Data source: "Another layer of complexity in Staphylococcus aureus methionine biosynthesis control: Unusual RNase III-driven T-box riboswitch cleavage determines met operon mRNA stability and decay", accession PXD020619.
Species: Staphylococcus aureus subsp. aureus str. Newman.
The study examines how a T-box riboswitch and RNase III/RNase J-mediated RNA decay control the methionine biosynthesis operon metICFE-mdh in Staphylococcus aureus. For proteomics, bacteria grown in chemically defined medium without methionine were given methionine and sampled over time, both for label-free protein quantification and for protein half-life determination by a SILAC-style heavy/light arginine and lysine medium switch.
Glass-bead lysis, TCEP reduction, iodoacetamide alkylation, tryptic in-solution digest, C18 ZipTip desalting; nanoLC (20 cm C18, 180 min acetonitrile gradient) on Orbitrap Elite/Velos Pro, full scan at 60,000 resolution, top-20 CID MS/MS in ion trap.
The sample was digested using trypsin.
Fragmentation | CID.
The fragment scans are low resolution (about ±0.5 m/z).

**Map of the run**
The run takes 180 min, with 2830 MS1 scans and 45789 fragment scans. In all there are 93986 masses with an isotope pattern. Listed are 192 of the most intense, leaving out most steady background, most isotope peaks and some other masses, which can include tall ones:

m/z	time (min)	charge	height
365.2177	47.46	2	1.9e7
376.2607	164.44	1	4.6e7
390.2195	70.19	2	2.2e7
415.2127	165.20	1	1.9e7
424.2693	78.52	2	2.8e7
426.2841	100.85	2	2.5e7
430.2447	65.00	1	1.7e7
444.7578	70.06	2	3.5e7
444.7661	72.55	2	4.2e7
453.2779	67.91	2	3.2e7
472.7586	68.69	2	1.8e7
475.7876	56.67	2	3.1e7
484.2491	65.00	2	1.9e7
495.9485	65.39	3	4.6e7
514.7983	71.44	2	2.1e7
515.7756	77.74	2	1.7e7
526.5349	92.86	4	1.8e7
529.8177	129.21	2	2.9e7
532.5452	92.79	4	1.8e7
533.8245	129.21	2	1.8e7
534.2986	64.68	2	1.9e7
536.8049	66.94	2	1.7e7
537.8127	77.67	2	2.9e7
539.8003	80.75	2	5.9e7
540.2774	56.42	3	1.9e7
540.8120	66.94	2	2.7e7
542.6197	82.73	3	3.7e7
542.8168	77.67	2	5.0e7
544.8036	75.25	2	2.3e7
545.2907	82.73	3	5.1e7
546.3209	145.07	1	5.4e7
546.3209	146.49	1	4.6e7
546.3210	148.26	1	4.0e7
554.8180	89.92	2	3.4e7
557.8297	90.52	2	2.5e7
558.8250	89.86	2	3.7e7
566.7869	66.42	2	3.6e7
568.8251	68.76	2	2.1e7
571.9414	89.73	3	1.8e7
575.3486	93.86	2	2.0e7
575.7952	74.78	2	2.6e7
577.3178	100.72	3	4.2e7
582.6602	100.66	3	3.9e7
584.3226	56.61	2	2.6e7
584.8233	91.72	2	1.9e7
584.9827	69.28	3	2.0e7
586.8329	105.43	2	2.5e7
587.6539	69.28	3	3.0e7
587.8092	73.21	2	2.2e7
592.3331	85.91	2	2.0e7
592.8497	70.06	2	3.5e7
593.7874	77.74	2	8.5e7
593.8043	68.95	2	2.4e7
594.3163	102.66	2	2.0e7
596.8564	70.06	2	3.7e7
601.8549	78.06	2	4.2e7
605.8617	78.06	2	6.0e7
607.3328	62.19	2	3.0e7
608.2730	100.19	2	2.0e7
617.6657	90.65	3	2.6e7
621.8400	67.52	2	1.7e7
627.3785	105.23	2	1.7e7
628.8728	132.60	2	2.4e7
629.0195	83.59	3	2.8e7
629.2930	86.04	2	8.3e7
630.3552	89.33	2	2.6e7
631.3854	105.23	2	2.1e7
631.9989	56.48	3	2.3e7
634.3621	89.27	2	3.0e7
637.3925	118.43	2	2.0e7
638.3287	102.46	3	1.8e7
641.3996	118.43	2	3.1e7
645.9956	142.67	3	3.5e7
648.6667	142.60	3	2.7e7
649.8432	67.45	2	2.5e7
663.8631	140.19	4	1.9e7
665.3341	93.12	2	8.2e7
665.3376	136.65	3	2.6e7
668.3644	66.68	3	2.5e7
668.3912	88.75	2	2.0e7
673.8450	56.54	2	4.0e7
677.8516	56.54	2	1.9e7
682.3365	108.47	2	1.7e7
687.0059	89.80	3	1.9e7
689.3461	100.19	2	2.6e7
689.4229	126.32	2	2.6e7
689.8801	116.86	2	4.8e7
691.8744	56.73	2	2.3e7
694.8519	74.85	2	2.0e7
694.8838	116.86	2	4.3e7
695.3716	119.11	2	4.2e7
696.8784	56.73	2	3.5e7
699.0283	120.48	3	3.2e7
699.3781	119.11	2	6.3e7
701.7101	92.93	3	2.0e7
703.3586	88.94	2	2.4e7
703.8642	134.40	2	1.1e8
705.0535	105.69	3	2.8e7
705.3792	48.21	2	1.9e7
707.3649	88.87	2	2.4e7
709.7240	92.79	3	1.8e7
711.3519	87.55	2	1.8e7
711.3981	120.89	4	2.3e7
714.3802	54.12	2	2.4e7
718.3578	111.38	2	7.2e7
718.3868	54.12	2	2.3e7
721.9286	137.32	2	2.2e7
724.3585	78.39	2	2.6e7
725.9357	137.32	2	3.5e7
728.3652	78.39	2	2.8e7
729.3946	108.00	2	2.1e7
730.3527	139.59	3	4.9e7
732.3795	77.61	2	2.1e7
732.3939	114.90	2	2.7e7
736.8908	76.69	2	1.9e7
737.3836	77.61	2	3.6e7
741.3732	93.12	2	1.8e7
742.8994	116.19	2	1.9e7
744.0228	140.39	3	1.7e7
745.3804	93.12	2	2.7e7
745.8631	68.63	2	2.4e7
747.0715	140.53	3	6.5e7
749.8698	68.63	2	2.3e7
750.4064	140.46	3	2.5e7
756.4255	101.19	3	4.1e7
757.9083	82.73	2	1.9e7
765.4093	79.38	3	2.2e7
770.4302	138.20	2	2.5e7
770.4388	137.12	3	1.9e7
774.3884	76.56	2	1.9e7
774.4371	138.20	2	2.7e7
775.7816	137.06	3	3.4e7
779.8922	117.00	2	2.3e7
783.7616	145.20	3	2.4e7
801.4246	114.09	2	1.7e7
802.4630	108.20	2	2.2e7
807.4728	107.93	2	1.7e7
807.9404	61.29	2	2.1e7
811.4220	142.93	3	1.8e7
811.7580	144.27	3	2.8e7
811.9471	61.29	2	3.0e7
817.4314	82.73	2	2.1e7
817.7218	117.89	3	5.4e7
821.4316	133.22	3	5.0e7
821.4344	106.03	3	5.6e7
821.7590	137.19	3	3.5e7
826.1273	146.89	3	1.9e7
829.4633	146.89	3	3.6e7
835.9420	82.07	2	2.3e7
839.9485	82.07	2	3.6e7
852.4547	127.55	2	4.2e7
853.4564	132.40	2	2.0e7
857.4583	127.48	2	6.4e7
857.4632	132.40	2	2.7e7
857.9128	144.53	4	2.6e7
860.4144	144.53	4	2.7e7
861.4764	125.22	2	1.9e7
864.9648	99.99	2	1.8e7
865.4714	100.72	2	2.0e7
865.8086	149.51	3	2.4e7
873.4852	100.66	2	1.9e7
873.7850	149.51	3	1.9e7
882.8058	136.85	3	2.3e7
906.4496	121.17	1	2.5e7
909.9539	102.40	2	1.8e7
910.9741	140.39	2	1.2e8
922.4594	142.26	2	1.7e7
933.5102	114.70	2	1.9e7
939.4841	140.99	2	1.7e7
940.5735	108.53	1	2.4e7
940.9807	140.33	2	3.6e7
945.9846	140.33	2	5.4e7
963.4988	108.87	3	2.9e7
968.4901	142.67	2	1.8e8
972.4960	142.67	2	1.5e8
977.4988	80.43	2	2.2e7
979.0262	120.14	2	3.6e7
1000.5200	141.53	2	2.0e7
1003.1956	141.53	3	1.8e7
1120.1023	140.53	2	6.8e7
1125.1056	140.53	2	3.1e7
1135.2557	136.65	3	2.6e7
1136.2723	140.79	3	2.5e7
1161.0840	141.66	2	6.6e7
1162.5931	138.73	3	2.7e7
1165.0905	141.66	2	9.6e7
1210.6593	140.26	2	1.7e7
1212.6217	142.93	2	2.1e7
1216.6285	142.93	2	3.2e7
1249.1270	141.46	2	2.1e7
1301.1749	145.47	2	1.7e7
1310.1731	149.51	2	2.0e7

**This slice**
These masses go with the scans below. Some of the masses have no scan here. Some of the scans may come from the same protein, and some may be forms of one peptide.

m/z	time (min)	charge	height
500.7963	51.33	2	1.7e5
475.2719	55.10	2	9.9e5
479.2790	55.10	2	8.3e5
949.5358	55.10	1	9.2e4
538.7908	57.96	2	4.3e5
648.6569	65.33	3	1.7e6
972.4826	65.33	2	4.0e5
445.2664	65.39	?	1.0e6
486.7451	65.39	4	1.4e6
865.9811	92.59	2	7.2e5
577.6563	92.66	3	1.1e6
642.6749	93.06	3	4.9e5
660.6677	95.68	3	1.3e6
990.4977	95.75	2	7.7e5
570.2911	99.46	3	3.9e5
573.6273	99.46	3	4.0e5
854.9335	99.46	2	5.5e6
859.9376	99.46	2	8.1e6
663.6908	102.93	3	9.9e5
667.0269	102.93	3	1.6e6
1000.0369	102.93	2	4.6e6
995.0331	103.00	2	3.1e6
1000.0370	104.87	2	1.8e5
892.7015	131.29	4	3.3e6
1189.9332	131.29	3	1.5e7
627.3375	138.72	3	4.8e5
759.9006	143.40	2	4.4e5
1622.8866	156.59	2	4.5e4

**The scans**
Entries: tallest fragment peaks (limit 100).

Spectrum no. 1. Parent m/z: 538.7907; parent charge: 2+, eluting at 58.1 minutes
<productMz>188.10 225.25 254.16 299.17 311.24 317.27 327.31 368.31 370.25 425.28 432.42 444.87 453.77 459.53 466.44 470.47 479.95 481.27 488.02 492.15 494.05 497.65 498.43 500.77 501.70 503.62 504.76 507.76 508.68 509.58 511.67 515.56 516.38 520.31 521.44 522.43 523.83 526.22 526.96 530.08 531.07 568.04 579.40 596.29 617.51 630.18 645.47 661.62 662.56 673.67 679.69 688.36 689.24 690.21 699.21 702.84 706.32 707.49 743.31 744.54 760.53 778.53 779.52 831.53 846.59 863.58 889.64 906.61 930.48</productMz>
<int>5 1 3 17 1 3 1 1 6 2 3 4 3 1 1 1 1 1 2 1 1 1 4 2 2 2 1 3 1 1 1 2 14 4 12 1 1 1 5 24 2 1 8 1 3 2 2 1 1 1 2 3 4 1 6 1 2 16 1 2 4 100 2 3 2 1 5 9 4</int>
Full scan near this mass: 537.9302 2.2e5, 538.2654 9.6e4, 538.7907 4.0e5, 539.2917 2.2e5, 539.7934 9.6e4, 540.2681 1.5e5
Top candidate: (+57.02)-LQAQFDAVK
Conf.: 0.85
From: Pyruvate dehydrogenase E1 component subunit alpha (pdhA, P60089)
Assigned peaks:
778.53,y7
530.08,p-H2O++
299.17,b2
707.49,y6
906.61,y8
579.40,y5
370.25,b3
889.64,y8-NH3
498.43,b4
930.48,b8
831.53,b7
432.42,y4
453.77,y8++
617.51,a5
317.27,y3
779.52,y7 M+1

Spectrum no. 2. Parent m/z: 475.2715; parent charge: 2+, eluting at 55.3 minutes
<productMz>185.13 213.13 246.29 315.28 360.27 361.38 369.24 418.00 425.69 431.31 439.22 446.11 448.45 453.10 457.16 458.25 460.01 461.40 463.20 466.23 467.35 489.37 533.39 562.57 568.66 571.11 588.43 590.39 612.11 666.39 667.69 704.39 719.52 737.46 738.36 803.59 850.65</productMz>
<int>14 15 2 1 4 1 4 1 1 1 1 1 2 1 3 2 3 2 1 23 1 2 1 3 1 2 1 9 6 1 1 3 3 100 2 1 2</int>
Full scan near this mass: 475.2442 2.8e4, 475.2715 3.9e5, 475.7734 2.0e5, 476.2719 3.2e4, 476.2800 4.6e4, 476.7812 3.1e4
Top candidate: VIFTQDVK
Conf.: 0.99
From: Large ribosomal subunit protein bL9 (rplI, A6QD54)
Assigned peaks:
737.46,y6
466.23,p-H2O++
213.13,b2
185.13,a2
590.39,y5
369.24,y6++
360.27,b3
704.39,b6
719.52,y6-H2O
850.65,y7
738.36,y6 M+1

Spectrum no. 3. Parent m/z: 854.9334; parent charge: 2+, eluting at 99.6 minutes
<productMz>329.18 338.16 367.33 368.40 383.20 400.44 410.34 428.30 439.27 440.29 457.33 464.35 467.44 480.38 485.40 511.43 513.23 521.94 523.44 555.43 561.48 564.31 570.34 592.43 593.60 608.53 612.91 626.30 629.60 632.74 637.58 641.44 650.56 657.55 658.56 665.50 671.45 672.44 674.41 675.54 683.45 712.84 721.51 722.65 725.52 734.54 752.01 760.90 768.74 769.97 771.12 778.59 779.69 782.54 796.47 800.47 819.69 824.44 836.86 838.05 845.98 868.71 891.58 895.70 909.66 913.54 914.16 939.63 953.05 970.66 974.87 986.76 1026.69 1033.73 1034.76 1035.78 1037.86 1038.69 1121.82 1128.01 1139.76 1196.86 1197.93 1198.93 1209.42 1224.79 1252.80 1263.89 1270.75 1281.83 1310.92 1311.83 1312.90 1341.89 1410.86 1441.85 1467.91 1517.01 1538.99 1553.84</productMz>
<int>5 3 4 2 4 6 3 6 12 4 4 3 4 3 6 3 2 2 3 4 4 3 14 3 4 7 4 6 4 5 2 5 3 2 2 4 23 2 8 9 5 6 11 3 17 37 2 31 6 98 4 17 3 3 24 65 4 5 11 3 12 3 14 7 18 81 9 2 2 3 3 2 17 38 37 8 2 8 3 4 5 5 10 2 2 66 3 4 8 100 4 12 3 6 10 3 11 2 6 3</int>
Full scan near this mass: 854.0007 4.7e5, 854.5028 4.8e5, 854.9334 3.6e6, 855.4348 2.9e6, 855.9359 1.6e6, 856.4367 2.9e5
Top candidate: AVAGEGPTLIETMTYR
Conf.: 0.99
From: Pyruvate dehydrogenase E1 component subunit alpha (pdhA, P60089)
Assigned peaks:
1281.83,y11
769.97,y14++
913.54,y7
1224.79,y10
800.47,y6
734.54,y13++
796.47,b9
671.45,y5
909.66,b10
778.59,b9-H2O
1026.69,y8
725.52,y13-H2O++
891.58,b10-H2O
570.34,y4
439.27,y3
845.98,p-H2O++
1467.91,y13
1410.86,y12
1270.75,b13
1038.69,b11
485.40,b6
400.44,a5
428.30,b5
1139.76,b12
641.44,y11++
683.45,b8
467.44,b6-H2O
457.33,a6
665.50,b8-H2O
612.91,y10++
440.29,y3 M+1
782.54,y6-H2O
1252.80,b13-H2O
1121.82,b12-H2O
410.34,b5-H2O
779.69,b9-H2O M+1
672.44,y5 M+1

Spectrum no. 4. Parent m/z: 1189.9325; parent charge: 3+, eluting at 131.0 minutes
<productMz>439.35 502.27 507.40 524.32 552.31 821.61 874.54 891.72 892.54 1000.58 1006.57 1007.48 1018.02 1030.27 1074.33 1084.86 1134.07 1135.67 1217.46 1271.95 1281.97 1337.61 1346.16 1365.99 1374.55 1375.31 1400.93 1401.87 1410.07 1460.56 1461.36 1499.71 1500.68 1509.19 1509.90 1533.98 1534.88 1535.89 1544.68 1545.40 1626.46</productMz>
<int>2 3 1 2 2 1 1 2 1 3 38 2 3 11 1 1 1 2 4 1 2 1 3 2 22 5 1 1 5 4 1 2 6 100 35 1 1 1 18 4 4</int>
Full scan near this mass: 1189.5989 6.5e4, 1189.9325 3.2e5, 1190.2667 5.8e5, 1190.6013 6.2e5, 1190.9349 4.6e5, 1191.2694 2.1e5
Top candidate: LGFYAPTAGQEASQLASQYALEK(+8.01)EDYILPGYR(+10.01)
Conf.: 0.99
From: Pyruvate dehydrogenase E1 component subunit alpha (pdhA, P60089)
Assigned peaks:
1509.19,y27++
1006.57,y8 or b10
1374.55,y24++
1544.68,y28++
1030.27,y28+++
1410.07,y25++
1460.56,y26++
1346.16,y23++
502.27,y4
552.31,b5

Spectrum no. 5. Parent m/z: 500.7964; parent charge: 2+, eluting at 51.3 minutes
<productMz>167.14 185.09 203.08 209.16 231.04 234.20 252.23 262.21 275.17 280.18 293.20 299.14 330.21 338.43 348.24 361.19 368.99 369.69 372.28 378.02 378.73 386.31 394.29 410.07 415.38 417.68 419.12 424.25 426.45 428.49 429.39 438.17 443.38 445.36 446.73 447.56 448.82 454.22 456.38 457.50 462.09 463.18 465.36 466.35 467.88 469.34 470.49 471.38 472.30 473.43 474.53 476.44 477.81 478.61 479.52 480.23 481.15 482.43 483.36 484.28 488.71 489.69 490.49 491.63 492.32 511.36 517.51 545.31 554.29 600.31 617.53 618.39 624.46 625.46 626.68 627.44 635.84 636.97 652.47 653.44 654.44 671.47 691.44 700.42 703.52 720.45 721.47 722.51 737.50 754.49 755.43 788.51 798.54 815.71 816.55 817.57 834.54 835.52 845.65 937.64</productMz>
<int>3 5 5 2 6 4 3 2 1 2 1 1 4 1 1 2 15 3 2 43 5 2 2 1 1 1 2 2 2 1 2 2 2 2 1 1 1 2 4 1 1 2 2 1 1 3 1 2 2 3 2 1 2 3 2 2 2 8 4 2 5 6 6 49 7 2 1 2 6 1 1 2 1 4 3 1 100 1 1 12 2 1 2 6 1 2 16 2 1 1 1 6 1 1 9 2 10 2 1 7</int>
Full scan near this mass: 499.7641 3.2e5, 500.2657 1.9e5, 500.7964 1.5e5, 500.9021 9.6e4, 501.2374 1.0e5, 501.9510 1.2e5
Top candidate: R(+10.01)LPLYYR(+10.01)
Conf.: 0.99
From: Redox-sensing transcriptional repressor Rex (rex, A6QIP3)
Assigned peaks:
491.63,p-H2O++
721.47,y5
653.44,b5
834.54,y6
816.55,b6
788.51,a6
185.09,y1
625.46,a5
330.21,y2-H2O
252.23,a2
473.43,b4-NH3
167.14,y1-H2O
722.51,y5 M+1
835.52,y6 M+1
654.44,b5 M+1

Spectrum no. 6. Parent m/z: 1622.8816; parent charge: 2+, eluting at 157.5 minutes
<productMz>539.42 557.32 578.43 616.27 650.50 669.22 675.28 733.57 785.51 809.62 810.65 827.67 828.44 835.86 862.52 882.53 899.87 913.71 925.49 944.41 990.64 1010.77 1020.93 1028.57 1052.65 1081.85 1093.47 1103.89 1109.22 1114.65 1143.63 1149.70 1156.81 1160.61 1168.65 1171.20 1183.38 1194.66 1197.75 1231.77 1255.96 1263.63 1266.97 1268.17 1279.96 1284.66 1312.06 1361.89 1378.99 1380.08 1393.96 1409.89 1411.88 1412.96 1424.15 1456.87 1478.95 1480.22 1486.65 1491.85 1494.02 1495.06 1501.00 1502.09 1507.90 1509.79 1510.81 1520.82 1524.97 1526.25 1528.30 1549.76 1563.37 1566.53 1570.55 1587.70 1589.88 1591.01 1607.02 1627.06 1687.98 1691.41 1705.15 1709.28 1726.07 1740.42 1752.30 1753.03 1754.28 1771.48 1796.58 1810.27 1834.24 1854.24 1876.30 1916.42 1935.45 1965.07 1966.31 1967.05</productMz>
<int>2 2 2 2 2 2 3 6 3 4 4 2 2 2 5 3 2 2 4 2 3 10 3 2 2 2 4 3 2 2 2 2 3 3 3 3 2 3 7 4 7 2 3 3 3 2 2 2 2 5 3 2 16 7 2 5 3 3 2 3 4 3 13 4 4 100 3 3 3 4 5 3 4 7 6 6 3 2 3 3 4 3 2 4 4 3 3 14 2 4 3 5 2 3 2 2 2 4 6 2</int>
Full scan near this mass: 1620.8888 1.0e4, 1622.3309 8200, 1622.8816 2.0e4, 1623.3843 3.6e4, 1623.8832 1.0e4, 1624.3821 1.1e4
Top candidate: no peptide assigned

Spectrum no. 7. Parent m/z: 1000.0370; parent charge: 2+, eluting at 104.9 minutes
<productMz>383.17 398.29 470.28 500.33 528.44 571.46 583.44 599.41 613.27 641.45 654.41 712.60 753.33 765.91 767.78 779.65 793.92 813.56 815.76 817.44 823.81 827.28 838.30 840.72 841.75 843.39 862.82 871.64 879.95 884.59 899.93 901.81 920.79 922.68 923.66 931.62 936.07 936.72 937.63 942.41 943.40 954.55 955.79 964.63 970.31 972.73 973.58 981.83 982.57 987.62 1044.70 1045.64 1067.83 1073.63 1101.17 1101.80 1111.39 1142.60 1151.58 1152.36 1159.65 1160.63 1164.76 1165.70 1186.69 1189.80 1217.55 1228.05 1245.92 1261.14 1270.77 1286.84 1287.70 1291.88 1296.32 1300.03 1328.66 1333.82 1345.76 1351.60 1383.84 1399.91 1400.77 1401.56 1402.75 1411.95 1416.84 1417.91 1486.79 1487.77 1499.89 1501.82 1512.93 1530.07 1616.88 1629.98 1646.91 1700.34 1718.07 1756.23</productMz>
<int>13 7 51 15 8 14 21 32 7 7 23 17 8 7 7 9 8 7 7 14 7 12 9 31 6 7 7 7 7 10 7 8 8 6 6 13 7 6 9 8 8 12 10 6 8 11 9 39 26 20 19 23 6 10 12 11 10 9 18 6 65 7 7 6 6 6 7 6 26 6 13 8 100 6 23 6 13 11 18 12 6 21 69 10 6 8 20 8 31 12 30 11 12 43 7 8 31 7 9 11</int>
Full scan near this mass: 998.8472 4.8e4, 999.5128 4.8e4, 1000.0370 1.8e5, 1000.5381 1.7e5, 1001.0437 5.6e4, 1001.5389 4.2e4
Top candidate: APAIFVIQNNNYAISTPR(+10.01)
Conf.: 0.99
From: Pyruvate dehydrogenase E1 component subunit alpha (pdhA, P60089)
Assigned peaks:
1287.70,y11
1400.77,y12
1159.65,y10
470.28,y4
1530.07,b14
599.41,b6
840.72,b8
1646.91,y14
1499.89,y13
654.41,y6
1045.64,y9
583.44,y5
1416.84,b13
1345.76,b12
712.60,b7
500.33,b5
571.46,a6
817.44,y7
383.17,y3
1328.66,b12-NH3
931.62,y8
1270.77,y11-NH3
1512.93,b14-NH3
954.55,b9
937.63,b9-NH3
1718.07,b16
1142.60,y10-NH3
1417.91,b13 M+1
1629.98,y14-NH3
1164.76,b11-H2O
1160.63,y10 M+1
1616.88,b15
936.72,b9-H2O
964.63,y17++
841.75,b8 M+1
1383.84,y12-NH3

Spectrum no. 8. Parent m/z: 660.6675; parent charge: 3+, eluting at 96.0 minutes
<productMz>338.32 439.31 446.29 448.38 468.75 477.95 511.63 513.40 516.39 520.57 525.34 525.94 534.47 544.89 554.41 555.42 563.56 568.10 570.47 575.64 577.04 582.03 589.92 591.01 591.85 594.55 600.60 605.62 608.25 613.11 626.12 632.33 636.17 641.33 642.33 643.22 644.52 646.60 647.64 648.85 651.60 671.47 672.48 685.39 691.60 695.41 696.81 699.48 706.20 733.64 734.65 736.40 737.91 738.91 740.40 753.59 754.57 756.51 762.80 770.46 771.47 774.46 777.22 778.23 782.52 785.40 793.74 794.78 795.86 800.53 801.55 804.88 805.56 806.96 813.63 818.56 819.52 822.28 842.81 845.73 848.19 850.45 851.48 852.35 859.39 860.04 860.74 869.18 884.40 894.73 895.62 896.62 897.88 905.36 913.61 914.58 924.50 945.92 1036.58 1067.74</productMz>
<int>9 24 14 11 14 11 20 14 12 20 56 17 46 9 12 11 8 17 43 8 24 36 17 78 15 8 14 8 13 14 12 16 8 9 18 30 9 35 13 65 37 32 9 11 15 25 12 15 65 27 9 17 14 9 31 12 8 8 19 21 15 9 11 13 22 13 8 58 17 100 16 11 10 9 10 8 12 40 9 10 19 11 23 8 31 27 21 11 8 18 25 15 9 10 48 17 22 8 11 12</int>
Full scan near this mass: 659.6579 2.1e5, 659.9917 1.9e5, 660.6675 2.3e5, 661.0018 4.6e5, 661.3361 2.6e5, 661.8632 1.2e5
Against scan 3, this peptide measures about 271.13 Da heavier. Recurring here: scan 3's y3, y5, y6, y7 and y10++. Moved by the same mass: that scan's b5 to 699.48 (b7 here), b6 to 756.51 (b8 here), b9 to 1067.74 (b11 here).
Top candidate: DRAVAGEGPTLIETMTYR
Conf.: 0.99
From: Pyruvate dehydrogenase E1 component subunit alpha (pdhA, P60089)
Assigned peaks:
800.53,y6
591.01,b12++
706.20,b14++ or y12++
913.61,y7
534.47,b11++
570.47,b6 or y4
822.28,b16++
582.03,b12-H2O++
646.60,b13-H2O++
671.47,y5
439.31,y3
782.52,y6-H2O
914.58,y7 M+1
801.55,y6 M+1
699.48,b7
613.11,y10++
513.40,b5
1067.74,b11
819.52,y15++
477.95,b10++
672.48,y5 M+1
338.32,y2
756.51,b8

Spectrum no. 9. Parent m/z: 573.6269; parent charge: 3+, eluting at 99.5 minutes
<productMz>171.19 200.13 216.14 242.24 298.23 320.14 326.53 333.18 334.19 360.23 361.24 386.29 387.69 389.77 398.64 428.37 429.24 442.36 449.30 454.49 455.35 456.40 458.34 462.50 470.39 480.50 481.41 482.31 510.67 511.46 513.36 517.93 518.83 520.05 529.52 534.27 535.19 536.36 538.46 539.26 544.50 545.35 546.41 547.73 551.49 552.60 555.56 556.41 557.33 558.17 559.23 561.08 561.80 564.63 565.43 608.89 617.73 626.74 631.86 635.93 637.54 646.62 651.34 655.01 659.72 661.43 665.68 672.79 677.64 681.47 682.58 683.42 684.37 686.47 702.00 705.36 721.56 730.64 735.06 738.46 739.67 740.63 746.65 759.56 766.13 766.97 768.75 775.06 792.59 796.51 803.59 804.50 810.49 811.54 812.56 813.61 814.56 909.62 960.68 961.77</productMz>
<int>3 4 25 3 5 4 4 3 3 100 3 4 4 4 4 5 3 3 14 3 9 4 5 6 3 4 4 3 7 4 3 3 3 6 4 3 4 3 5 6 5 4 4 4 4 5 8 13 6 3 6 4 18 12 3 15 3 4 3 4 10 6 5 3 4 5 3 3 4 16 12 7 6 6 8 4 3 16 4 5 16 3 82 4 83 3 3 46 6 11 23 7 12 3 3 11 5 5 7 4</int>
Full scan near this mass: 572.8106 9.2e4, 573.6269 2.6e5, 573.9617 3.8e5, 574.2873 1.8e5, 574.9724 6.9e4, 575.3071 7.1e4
Compared with scan 3, the neutral mass is about 10.01 Da heavier. The peaks in common include scan 3's b5, b9 and b10. Shifted by that mass, divided by the ion's charge: scan 3's y3 to 449.30, y5 to 681.47, y6 to 810.49, y13++ to 739.67, y14++ to 775.06.
Top candidate: AVAGEGPTLIETMTYR(+10.01)
Conf.: 0.99
From: Pyruvate dehydrogenase E1 component subunit alpha (pdhA, P60089)
Assigned peaks:
766.13,y14-H2O++
775.06,y14++
730.64,y13-H2O++
739.67,y13++
681.47,y5
608.89,y10-H2O++
449.30,y3
810.49,y6
796.51,b9
637.54,y11-H2O++
455.35,b10++
428.37,b5
909.62,b10
171.19,b2
811.54,y6 M+1
242.24,b3

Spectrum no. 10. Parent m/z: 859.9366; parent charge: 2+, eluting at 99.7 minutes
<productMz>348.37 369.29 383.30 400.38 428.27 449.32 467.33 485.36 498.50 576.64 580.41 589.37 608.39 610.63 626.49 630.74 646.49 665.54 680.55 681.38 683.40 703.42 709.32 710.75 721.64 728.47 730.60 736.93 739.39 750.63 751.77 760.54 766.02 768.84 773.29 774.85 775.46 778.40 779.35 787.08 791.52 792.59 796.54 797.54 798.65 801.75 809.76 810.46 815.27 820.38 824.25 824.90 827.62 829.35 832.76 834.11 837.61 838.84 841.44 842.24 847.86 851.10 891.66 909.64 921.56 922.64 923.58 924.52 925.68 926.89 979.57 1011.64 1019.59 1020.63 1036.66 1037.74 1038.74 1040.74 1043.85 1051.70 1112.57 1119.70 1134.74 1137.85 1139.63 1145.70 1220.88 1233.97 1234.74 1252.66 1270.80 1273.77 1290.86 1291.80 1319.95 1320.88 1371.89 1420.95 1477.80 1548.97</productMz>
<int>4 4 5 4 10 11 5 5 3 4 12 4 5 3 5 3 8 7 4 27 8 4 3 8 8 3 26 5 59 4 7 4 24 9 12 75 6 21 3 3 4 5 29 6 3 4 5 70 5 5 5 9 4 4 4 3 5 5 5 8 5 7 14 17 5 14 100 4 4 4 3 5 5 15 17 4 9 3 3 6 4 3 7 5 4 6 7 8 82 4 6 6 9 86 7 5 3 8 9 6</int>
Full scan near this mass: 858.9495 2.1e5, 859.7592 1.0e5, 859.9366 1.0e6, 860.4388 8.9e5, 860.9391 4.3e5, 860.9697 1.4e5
Same neutral mass as scan 9, at another charge and at about the same time. Recurring here: scan 9's b5, b9, b10, y3, y5, y6, y13++ and y14++.
Top candidate: AVAGEGPTLIETMTYR(+10.01)
Conf.: 0.99
From: Pyruvate dehydrogenase E1 component subunit alpha (pdhA, P60089)
Assigned peaks:
923.58,y7
1291.80,y11
1234.74,y10
774.85,y14++
810.46,y6
739.39,y13++
796.54,b9
681.38,y5
730.60,y13-H2O++
766.02,y14-H2O++
909.64,b10
1036.66,y8
1020.63,b11-H2O
891.66,b10-H2O
580.41,y4
449.32,y3
428.27,b5
824.90,y15++
1477.80,y13
1038.74,b11
646.49,y11++
683.40,b8
797.54,b9 M+1
1548.97,y14
1273.77,y11-H2O
1270.80,b13
485.36,b6
1019.59,y8-NH3
467.33,b6-H2O
1139.63,b12
1037.74,y8 M+1
348.37,y2
1252.66,b13-H2O
400.38,a5
924.52,y7 M+1
1119.70,y9-H2O
1371.89,b14

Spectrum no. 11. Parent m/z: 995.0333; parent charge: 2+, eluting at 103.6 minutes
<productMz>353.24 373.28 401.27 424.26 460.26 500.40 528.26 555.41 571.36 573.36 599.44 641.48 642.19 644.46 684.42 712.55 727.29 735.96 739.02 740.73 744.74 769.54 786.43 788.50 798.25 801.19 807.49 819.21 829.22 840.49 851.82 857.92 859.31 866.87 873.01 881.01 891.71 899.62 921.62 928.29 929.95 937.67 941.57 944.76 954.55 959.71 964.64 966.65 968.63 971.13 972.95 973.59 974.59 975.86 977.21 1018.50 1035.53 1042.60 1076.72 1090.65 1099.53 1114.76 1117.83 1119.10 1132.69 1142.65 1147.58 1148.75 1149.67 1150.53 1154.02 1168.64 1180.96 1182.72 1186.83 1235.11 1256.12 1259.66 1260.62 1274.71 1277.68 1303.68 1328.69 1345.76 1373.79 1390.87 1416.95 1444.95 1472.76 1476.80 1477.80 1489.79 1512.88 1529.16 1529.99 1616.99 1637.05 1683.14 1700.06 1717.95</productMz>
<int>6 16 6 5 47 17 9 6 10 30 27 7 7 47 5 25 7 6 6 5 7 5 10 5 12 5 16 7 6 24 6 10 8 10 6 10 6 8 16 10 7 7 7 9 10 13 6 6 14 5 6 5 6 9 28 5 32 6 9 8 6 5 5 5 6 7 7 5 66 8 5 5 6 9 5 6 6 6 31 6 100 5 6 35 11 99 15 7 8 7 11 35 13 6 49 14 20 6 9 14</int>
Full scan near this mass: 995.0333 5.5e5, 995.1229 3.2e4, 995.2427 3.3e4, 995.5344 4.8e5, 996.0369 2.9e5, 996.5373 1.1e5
Relative to scan 7, the neutral mass is about 10.01 Da lighter. Shared peaks include that scan's b7, b8, b9, b12, b13, b14, b15 and b16. Shifted by that mass: that scan's y3 to 373.28, y4 to 460.26, y5 to 573.36, y6 to 644.46, y7 to 807.49.
Top candidate: APAIFVIQNNNYAISTPR
Conf.: 0.99
From: Pyruvate dehydrogenase E1 component subunit alpha (pdhA, P60089)
Assigned peaks:
1277.68,y11
1390.87,y12
1149.67,y10
1529.99,b14
644.46,y6
460.26,y4
1489.79,y13
1345.76,b12
1035.53,y9
573.36,y5
599.44,b6
712.55,b7
840.49,b8
1637.05,y14
500.40,b5
807.49,y7
921.62,y8
373.28,y3
1416.95,b13
1616.99,b15
1717.95,b16
959.71,y17++
1512.88,b14-NH3
1373.79,y12-NH3
954.55,b9
571.36,a6
1182.72,b11
1700.06,b16-H2O
1150.53,y10 M+1
1472.76,y13-NH3
937.67,b9-NH3
819.21,y14++
353.24,b4
1132.69,y10-NH3
1328.69,b12-NH3
555.41,y5-H2O
1259.66,y11-H2O
1018.50,y9-NH3
684.42,a7

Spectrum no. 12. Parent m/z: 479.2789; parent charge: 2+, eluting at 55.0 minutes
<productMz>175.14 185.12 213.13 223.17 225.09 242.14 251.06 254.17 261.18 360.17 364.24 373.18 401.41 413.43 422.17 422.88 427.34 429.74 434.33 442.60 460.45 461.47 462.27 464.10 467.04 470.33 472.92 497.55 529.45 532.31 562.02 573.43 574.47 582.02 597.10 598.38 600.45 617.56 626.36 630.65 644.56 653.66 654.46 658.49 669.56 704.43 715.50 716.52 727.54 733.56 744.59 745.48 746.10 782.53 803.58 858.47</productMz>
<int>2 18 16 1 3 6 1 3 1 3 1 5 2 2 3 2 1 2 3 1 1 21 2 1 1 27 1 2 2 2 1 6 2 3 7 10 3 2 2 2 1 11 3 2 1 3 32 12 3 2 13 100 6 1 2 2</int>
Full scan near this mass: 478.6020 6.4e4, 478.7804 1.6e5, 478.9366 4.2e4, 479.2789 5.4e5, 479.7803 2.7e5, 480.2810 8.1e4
Relative to scan 2, the neutral mass is about 8.01 Da heavier. Shared peaks include that scan's b2, b3 and b6. Moved by the same mass, divided by the ion's charge: that scan's y5 to 598.38, y6 to 745.48, y6++ to 373.18, y7 to 858.47.
Top candidate: VIFTQDVK(+8.01)
Conf.: 0.99
From: Large ribosomal subunit protein bL9 (rplI, A6QD54)
Assigned peaks:
745.48,y6
470.33,p-H2O++
461.47,b4
185.12,a2
213.13,b2
598.38,y5
373.18,y6++
727.54,y6-H2O
254.17,y2
360.17,b3
704.43,b6
858.47,y7

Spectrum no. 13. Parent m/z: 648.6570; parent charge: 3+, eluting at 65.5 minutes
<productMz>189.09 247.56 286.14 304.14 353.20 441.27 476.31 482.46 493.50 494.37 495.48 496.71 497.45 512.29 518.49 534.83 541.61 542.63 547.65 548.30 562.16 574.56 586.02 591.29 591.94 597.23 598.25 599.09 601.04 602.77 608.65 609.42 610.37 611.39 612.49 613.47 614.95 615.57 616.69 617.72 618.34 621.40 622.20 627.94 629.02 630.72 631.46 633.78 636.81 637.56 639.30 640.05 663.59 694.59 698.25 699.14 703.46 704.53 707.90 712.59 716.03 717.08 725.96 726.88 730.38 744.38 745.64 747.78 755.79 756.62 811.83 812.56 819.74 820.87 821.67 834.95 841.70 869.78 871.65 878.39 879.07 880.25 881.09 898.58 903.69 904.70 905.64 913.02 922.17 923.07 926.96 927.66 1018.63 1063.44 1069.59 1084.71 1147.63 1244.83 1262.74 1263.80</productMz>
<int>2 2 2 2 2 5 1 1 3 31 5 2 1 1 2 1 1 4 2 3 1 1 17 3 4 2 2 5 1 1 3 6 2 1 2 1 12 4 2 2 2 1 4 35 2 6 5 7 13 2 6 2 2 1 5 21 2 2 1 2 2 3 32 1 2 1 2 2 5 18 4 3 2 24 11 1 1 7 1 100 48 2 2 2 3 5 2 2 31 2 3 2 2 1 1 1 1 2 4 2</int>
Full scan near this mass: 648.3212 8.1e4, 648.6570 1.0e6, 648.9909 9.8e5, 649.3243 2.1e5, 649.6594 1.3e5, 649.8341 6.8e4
Top candidate: TSDEDAEWEK(+8.01)K(+8.01)DPLVR(+10.01)
Conf.: 0.99
From: Pyruvate dehydrogenase E1 component subunit alpha (pdhA, P60089)
Assigned peaks:
878.39,y14++
725.96,b12++
922.17,y15++
494.37,y4
820.87,y13++
699.14,y11++
756.62,y12++
586.02,y14+++
614.95,y15+++
609.42,y5
441.27,y7++
495.48,y4 M+1
599.09,y9++
548.30,b5
304.14,b3
663.59,y10++
610.37,y5 M+1
286.14,b3-H2O

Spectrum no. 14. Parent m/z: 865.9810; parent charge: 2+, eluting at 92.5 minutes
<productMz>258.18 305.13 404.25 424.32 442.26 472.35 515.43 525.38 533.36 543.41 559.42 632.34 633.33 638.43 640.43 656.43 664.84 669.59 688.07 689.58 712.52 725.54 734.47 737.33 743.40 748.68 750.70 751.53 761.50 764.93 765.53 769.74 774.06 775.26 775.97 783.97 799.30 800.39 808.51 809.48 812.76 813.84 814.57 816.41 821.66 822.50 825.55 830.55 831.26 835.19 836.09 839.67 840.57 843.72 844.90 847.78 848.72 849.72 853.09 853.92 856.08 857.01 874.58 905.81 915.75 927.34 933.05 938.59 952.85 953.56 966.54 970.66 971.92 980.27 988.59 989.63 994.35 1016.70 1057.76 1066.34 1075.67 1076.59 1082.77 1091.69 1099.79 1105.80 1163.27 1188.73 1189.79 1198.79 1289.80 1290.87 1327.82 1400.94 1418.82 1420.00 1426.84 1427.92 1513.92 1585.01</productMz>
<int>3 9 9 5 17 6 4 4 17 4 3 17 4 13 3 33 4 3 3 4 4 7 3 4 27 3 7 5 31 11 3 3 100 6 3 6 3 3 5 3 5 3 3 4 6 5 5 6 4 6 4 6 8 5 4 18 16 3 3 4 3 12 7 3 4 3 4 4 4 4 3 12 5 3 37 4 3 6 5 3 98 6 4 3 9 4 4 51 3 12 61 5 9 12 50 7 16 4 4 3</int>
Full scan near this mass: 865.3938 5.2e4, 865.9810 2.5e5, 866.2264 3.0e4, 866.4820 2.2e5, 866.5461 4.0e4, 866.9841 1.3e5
Top candidate: ALKETLSNIEVEVSAK
Conf.: 0.99
From: Large ribosomal subunit protein bL9 (rplI, A6QD54)
Assigned peaks:
774.06,y14++
1075.67,y10
1289.80,y12
1188.73,y11
1418.82,y13
988.59,y9
656.43,b6
761.50,y7
743.40,b7
533.36,y5
632.34,y6
442.26,b4
1426.84,b13
638.43,b6-H2O
970.66,b9
1198.79,b11
857.01,p-H2O++
764.93,y14-H2O++
305.13,y3
404.25,y4
1327.82,b12
1099.79,b10
840.57,b8-NH3
874.58,y8
725.54,b7-H2O
1420.00,y13 M+1
1076.59,y10 M+1
830.55,y15++
1290.87,y12 M+1
424.32,b4-H2O
953.56,b9-NH3
543.41,b5
1427.92,b13 M+1
989.63,y9 M+1
525.38,b5-H2O
1513.92,b14
633.33,y6 M+1
1585.01,b15
1189.79,y11 M+1

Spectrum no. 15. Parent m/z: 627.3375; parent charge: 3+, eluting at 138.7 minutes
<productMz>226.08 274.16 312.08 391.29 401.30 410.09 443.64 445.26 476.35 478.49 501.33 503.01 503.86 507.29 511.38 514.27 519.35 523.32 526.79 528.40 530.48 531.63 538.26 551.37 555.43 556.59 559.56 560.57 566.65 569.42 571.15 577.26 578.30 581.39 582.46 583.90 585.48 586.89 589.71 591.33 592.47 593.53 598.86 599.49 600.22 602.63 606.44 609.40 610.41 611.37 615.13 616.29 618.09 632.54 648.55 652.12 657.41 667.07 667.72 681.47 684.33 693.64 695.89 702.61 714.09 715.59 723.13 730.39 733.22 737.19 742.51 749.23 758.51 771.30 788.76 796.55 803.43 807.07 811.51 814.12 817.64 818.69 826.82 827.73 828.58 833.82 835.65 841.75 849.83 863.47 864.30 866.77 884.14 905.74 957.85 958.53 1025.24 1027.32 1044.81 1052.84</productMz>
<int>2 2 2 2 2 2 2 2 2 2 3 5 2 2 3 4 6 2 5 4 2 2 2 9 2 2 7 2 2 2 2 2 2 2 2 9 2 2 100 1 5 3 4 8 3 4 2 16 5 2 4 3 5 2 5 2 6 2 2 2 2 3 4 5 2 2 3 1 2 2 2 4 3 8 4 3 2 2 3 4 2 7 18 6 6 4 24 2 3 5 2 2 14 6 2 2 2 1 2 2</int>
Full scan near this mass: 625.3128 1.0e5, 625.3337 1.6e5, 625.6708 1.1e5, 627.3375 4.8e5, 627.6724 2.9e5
Top candidate: LPQDINFFSWLQHVK(+8.01)
Conf.: 0.99
From: Aerobactin biosynthesis IucA/IucC family protein (NWMN_2080, A0A0H3K9W0)
Assigned peaks:
589.71,y14+++
835.65,y13++
826.82,y13-H2O++
884.14,y14++
583.90,y14-H2O+++
771.30,y12++
818.69,y6
519.35,y4
905.74,y7
814.12,b13++
391.29,y3

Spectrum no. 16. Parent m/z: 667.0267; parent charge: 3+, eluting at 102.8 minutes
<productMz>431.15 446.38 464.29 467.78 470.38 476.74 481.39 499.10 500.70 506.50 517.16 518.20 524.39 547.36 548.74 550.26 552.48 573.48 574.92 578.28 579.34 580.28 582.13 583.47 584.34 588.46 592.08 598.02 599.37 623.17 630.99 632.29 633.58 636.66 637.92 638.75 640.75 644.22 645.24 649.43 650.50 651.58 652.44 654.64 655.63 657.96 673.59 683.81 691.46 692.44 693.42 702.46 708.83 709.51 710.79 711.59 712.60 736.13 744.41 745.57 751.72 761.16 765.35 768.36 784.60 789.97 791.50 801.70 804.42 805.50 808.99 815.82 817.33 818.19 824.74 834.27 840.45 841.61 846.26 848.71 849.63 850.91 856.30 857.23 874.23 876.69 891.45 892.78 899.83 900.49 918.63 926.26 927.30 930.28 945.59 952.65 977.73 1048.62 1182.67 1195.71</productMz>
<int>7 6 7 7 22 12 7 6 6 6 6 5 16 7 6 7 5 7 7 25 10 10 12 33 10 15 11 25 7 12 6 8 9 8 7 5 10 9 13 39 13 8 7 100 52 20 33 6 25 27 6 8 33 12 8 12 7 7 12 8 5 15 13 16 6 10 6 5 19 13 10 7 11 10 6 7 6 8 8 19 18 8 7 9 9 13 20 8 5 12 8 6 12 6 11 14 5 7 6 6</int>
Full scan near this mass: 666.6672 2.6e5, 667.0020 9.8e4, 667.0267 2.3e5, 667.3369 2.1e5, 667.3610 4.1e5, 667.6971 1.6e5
Same neutral mass as scan 7, in a different charge state, but 2 min earlier. Recurring here: scan 7's b6, b8, y4, y5 and y6.
Top candidate: APAIFVIQNNNYAISTPR(+10.01)
Conf.: 0.90
From: Pyruvate dehydrogenase E1 component subunit alpha (pdhA, P60089)
Assigned peaks:
654.64,y6
655.63,y6 M+1
583.47,y5
708.83,b13++
673.59,b12++
470.38,y4
592.08,b11++
580.28,y10++
808.99,b15++
584.34,y5 M+1
599.37,b6
840.45,b8
1182.67,b11

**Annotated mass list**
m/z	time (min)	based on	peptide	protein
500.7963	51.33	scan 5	R(+10.01)LPLYYR(+10.01)	rex
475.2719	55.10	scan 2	VIFTQDVK	rplI
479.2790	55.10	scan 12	VIFTQDVK(+8.01)	rplI
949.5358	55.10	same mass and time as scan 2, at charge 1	VIFTQDVK	rplI
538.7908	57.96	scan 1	(+57.02)-LQAQFDAVK	pdhA
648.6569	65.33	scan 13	TSDEDAEWEK(+8.01)K(+8.01)DPLVR(+10.01)	pdhA
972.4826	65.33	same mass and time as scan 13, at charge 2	TSDEDAEWEK(+8.01)K(+8.01)DPLVR(+10.01)	pdhA
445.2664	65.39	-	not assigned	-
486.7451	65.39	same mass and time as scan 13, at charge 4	TSDEDAEWEK(+8.01)K(+8.01)DPLVR(+10.01)	pdhA
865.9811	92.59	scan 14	ALKETLSNIEVEVSAK	rplI
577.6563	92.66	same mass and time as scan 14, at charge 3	ALKETLSNIEVEVSAK	rplI
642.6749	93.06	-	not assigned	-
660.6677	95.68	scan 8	DRAVAGEGPTLIETMTYR	pdhA
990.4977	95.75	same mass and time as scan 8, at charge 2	DRAVAGEGPTLIETMTYR	pdhA
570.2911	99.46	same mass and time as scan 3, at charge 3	AVAGEGPTLIETMTYR	pdhA
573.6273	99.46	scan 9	AVAGEGPTLIETMTYR(+10.01)	pdhA
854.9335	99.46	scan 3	AVAGEGPTLIETMTYR	pdhA
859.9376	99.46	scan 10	AVAGEGPTLIETMTYR(+10.01)	pdhA
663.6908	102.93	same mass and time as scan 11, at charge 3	APAIFVIQNNNYAISTPR	pdhA
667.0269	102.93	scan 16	APAIFVIQNNNYAISTPR(+10.01)	pdhA
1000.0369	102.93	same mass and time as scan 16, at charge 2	APAIFVIQNNNYAISTPR(+10.01)	pdhA
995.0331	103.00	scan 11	APAIFVIQNNNYAISTPR	pdhA
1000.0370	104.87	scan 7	APAIFVIQNNNYAISTPR(+10.01)	pdhA
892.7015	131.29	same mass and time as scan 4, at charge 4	LGFYAPTAGQEASQLASQYALEK(+8.01)EDYILPGYR(+10.01)	pdhA
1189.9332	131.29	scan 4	LGFYAPTAGQEASQLASQYALEK(+8.01)EDYILPGYR(+10.01)	pdhA
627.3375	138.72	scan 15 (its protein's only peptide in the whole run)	LPQDINFFSWLQHVK(+8.01)	Aerobactin biosynthesis IucA/IucC family protein (A0A0H3K9W0) (rests on one peptide)
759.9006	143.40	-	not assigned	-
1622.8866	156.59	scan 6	not assigned	-

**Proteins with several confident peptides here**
- Scans 1, 3, 4, 7, 8, 9, 10, 11, 13 and 16: 6 peptides of Pyruvate dehydrogenase E1 component subunit alpha (pdhA, P60089). These scans cover residues 5-13, 74-105, 195-212, 252-269 and 285-300 of its 370 residues.
- Scans 2, 12 and 14: 2 peptides of Large ribosomal subunit protein bL9 (rplI, A6QD54). These scans cover residues 3-10 and 67-82 of its 148 residues.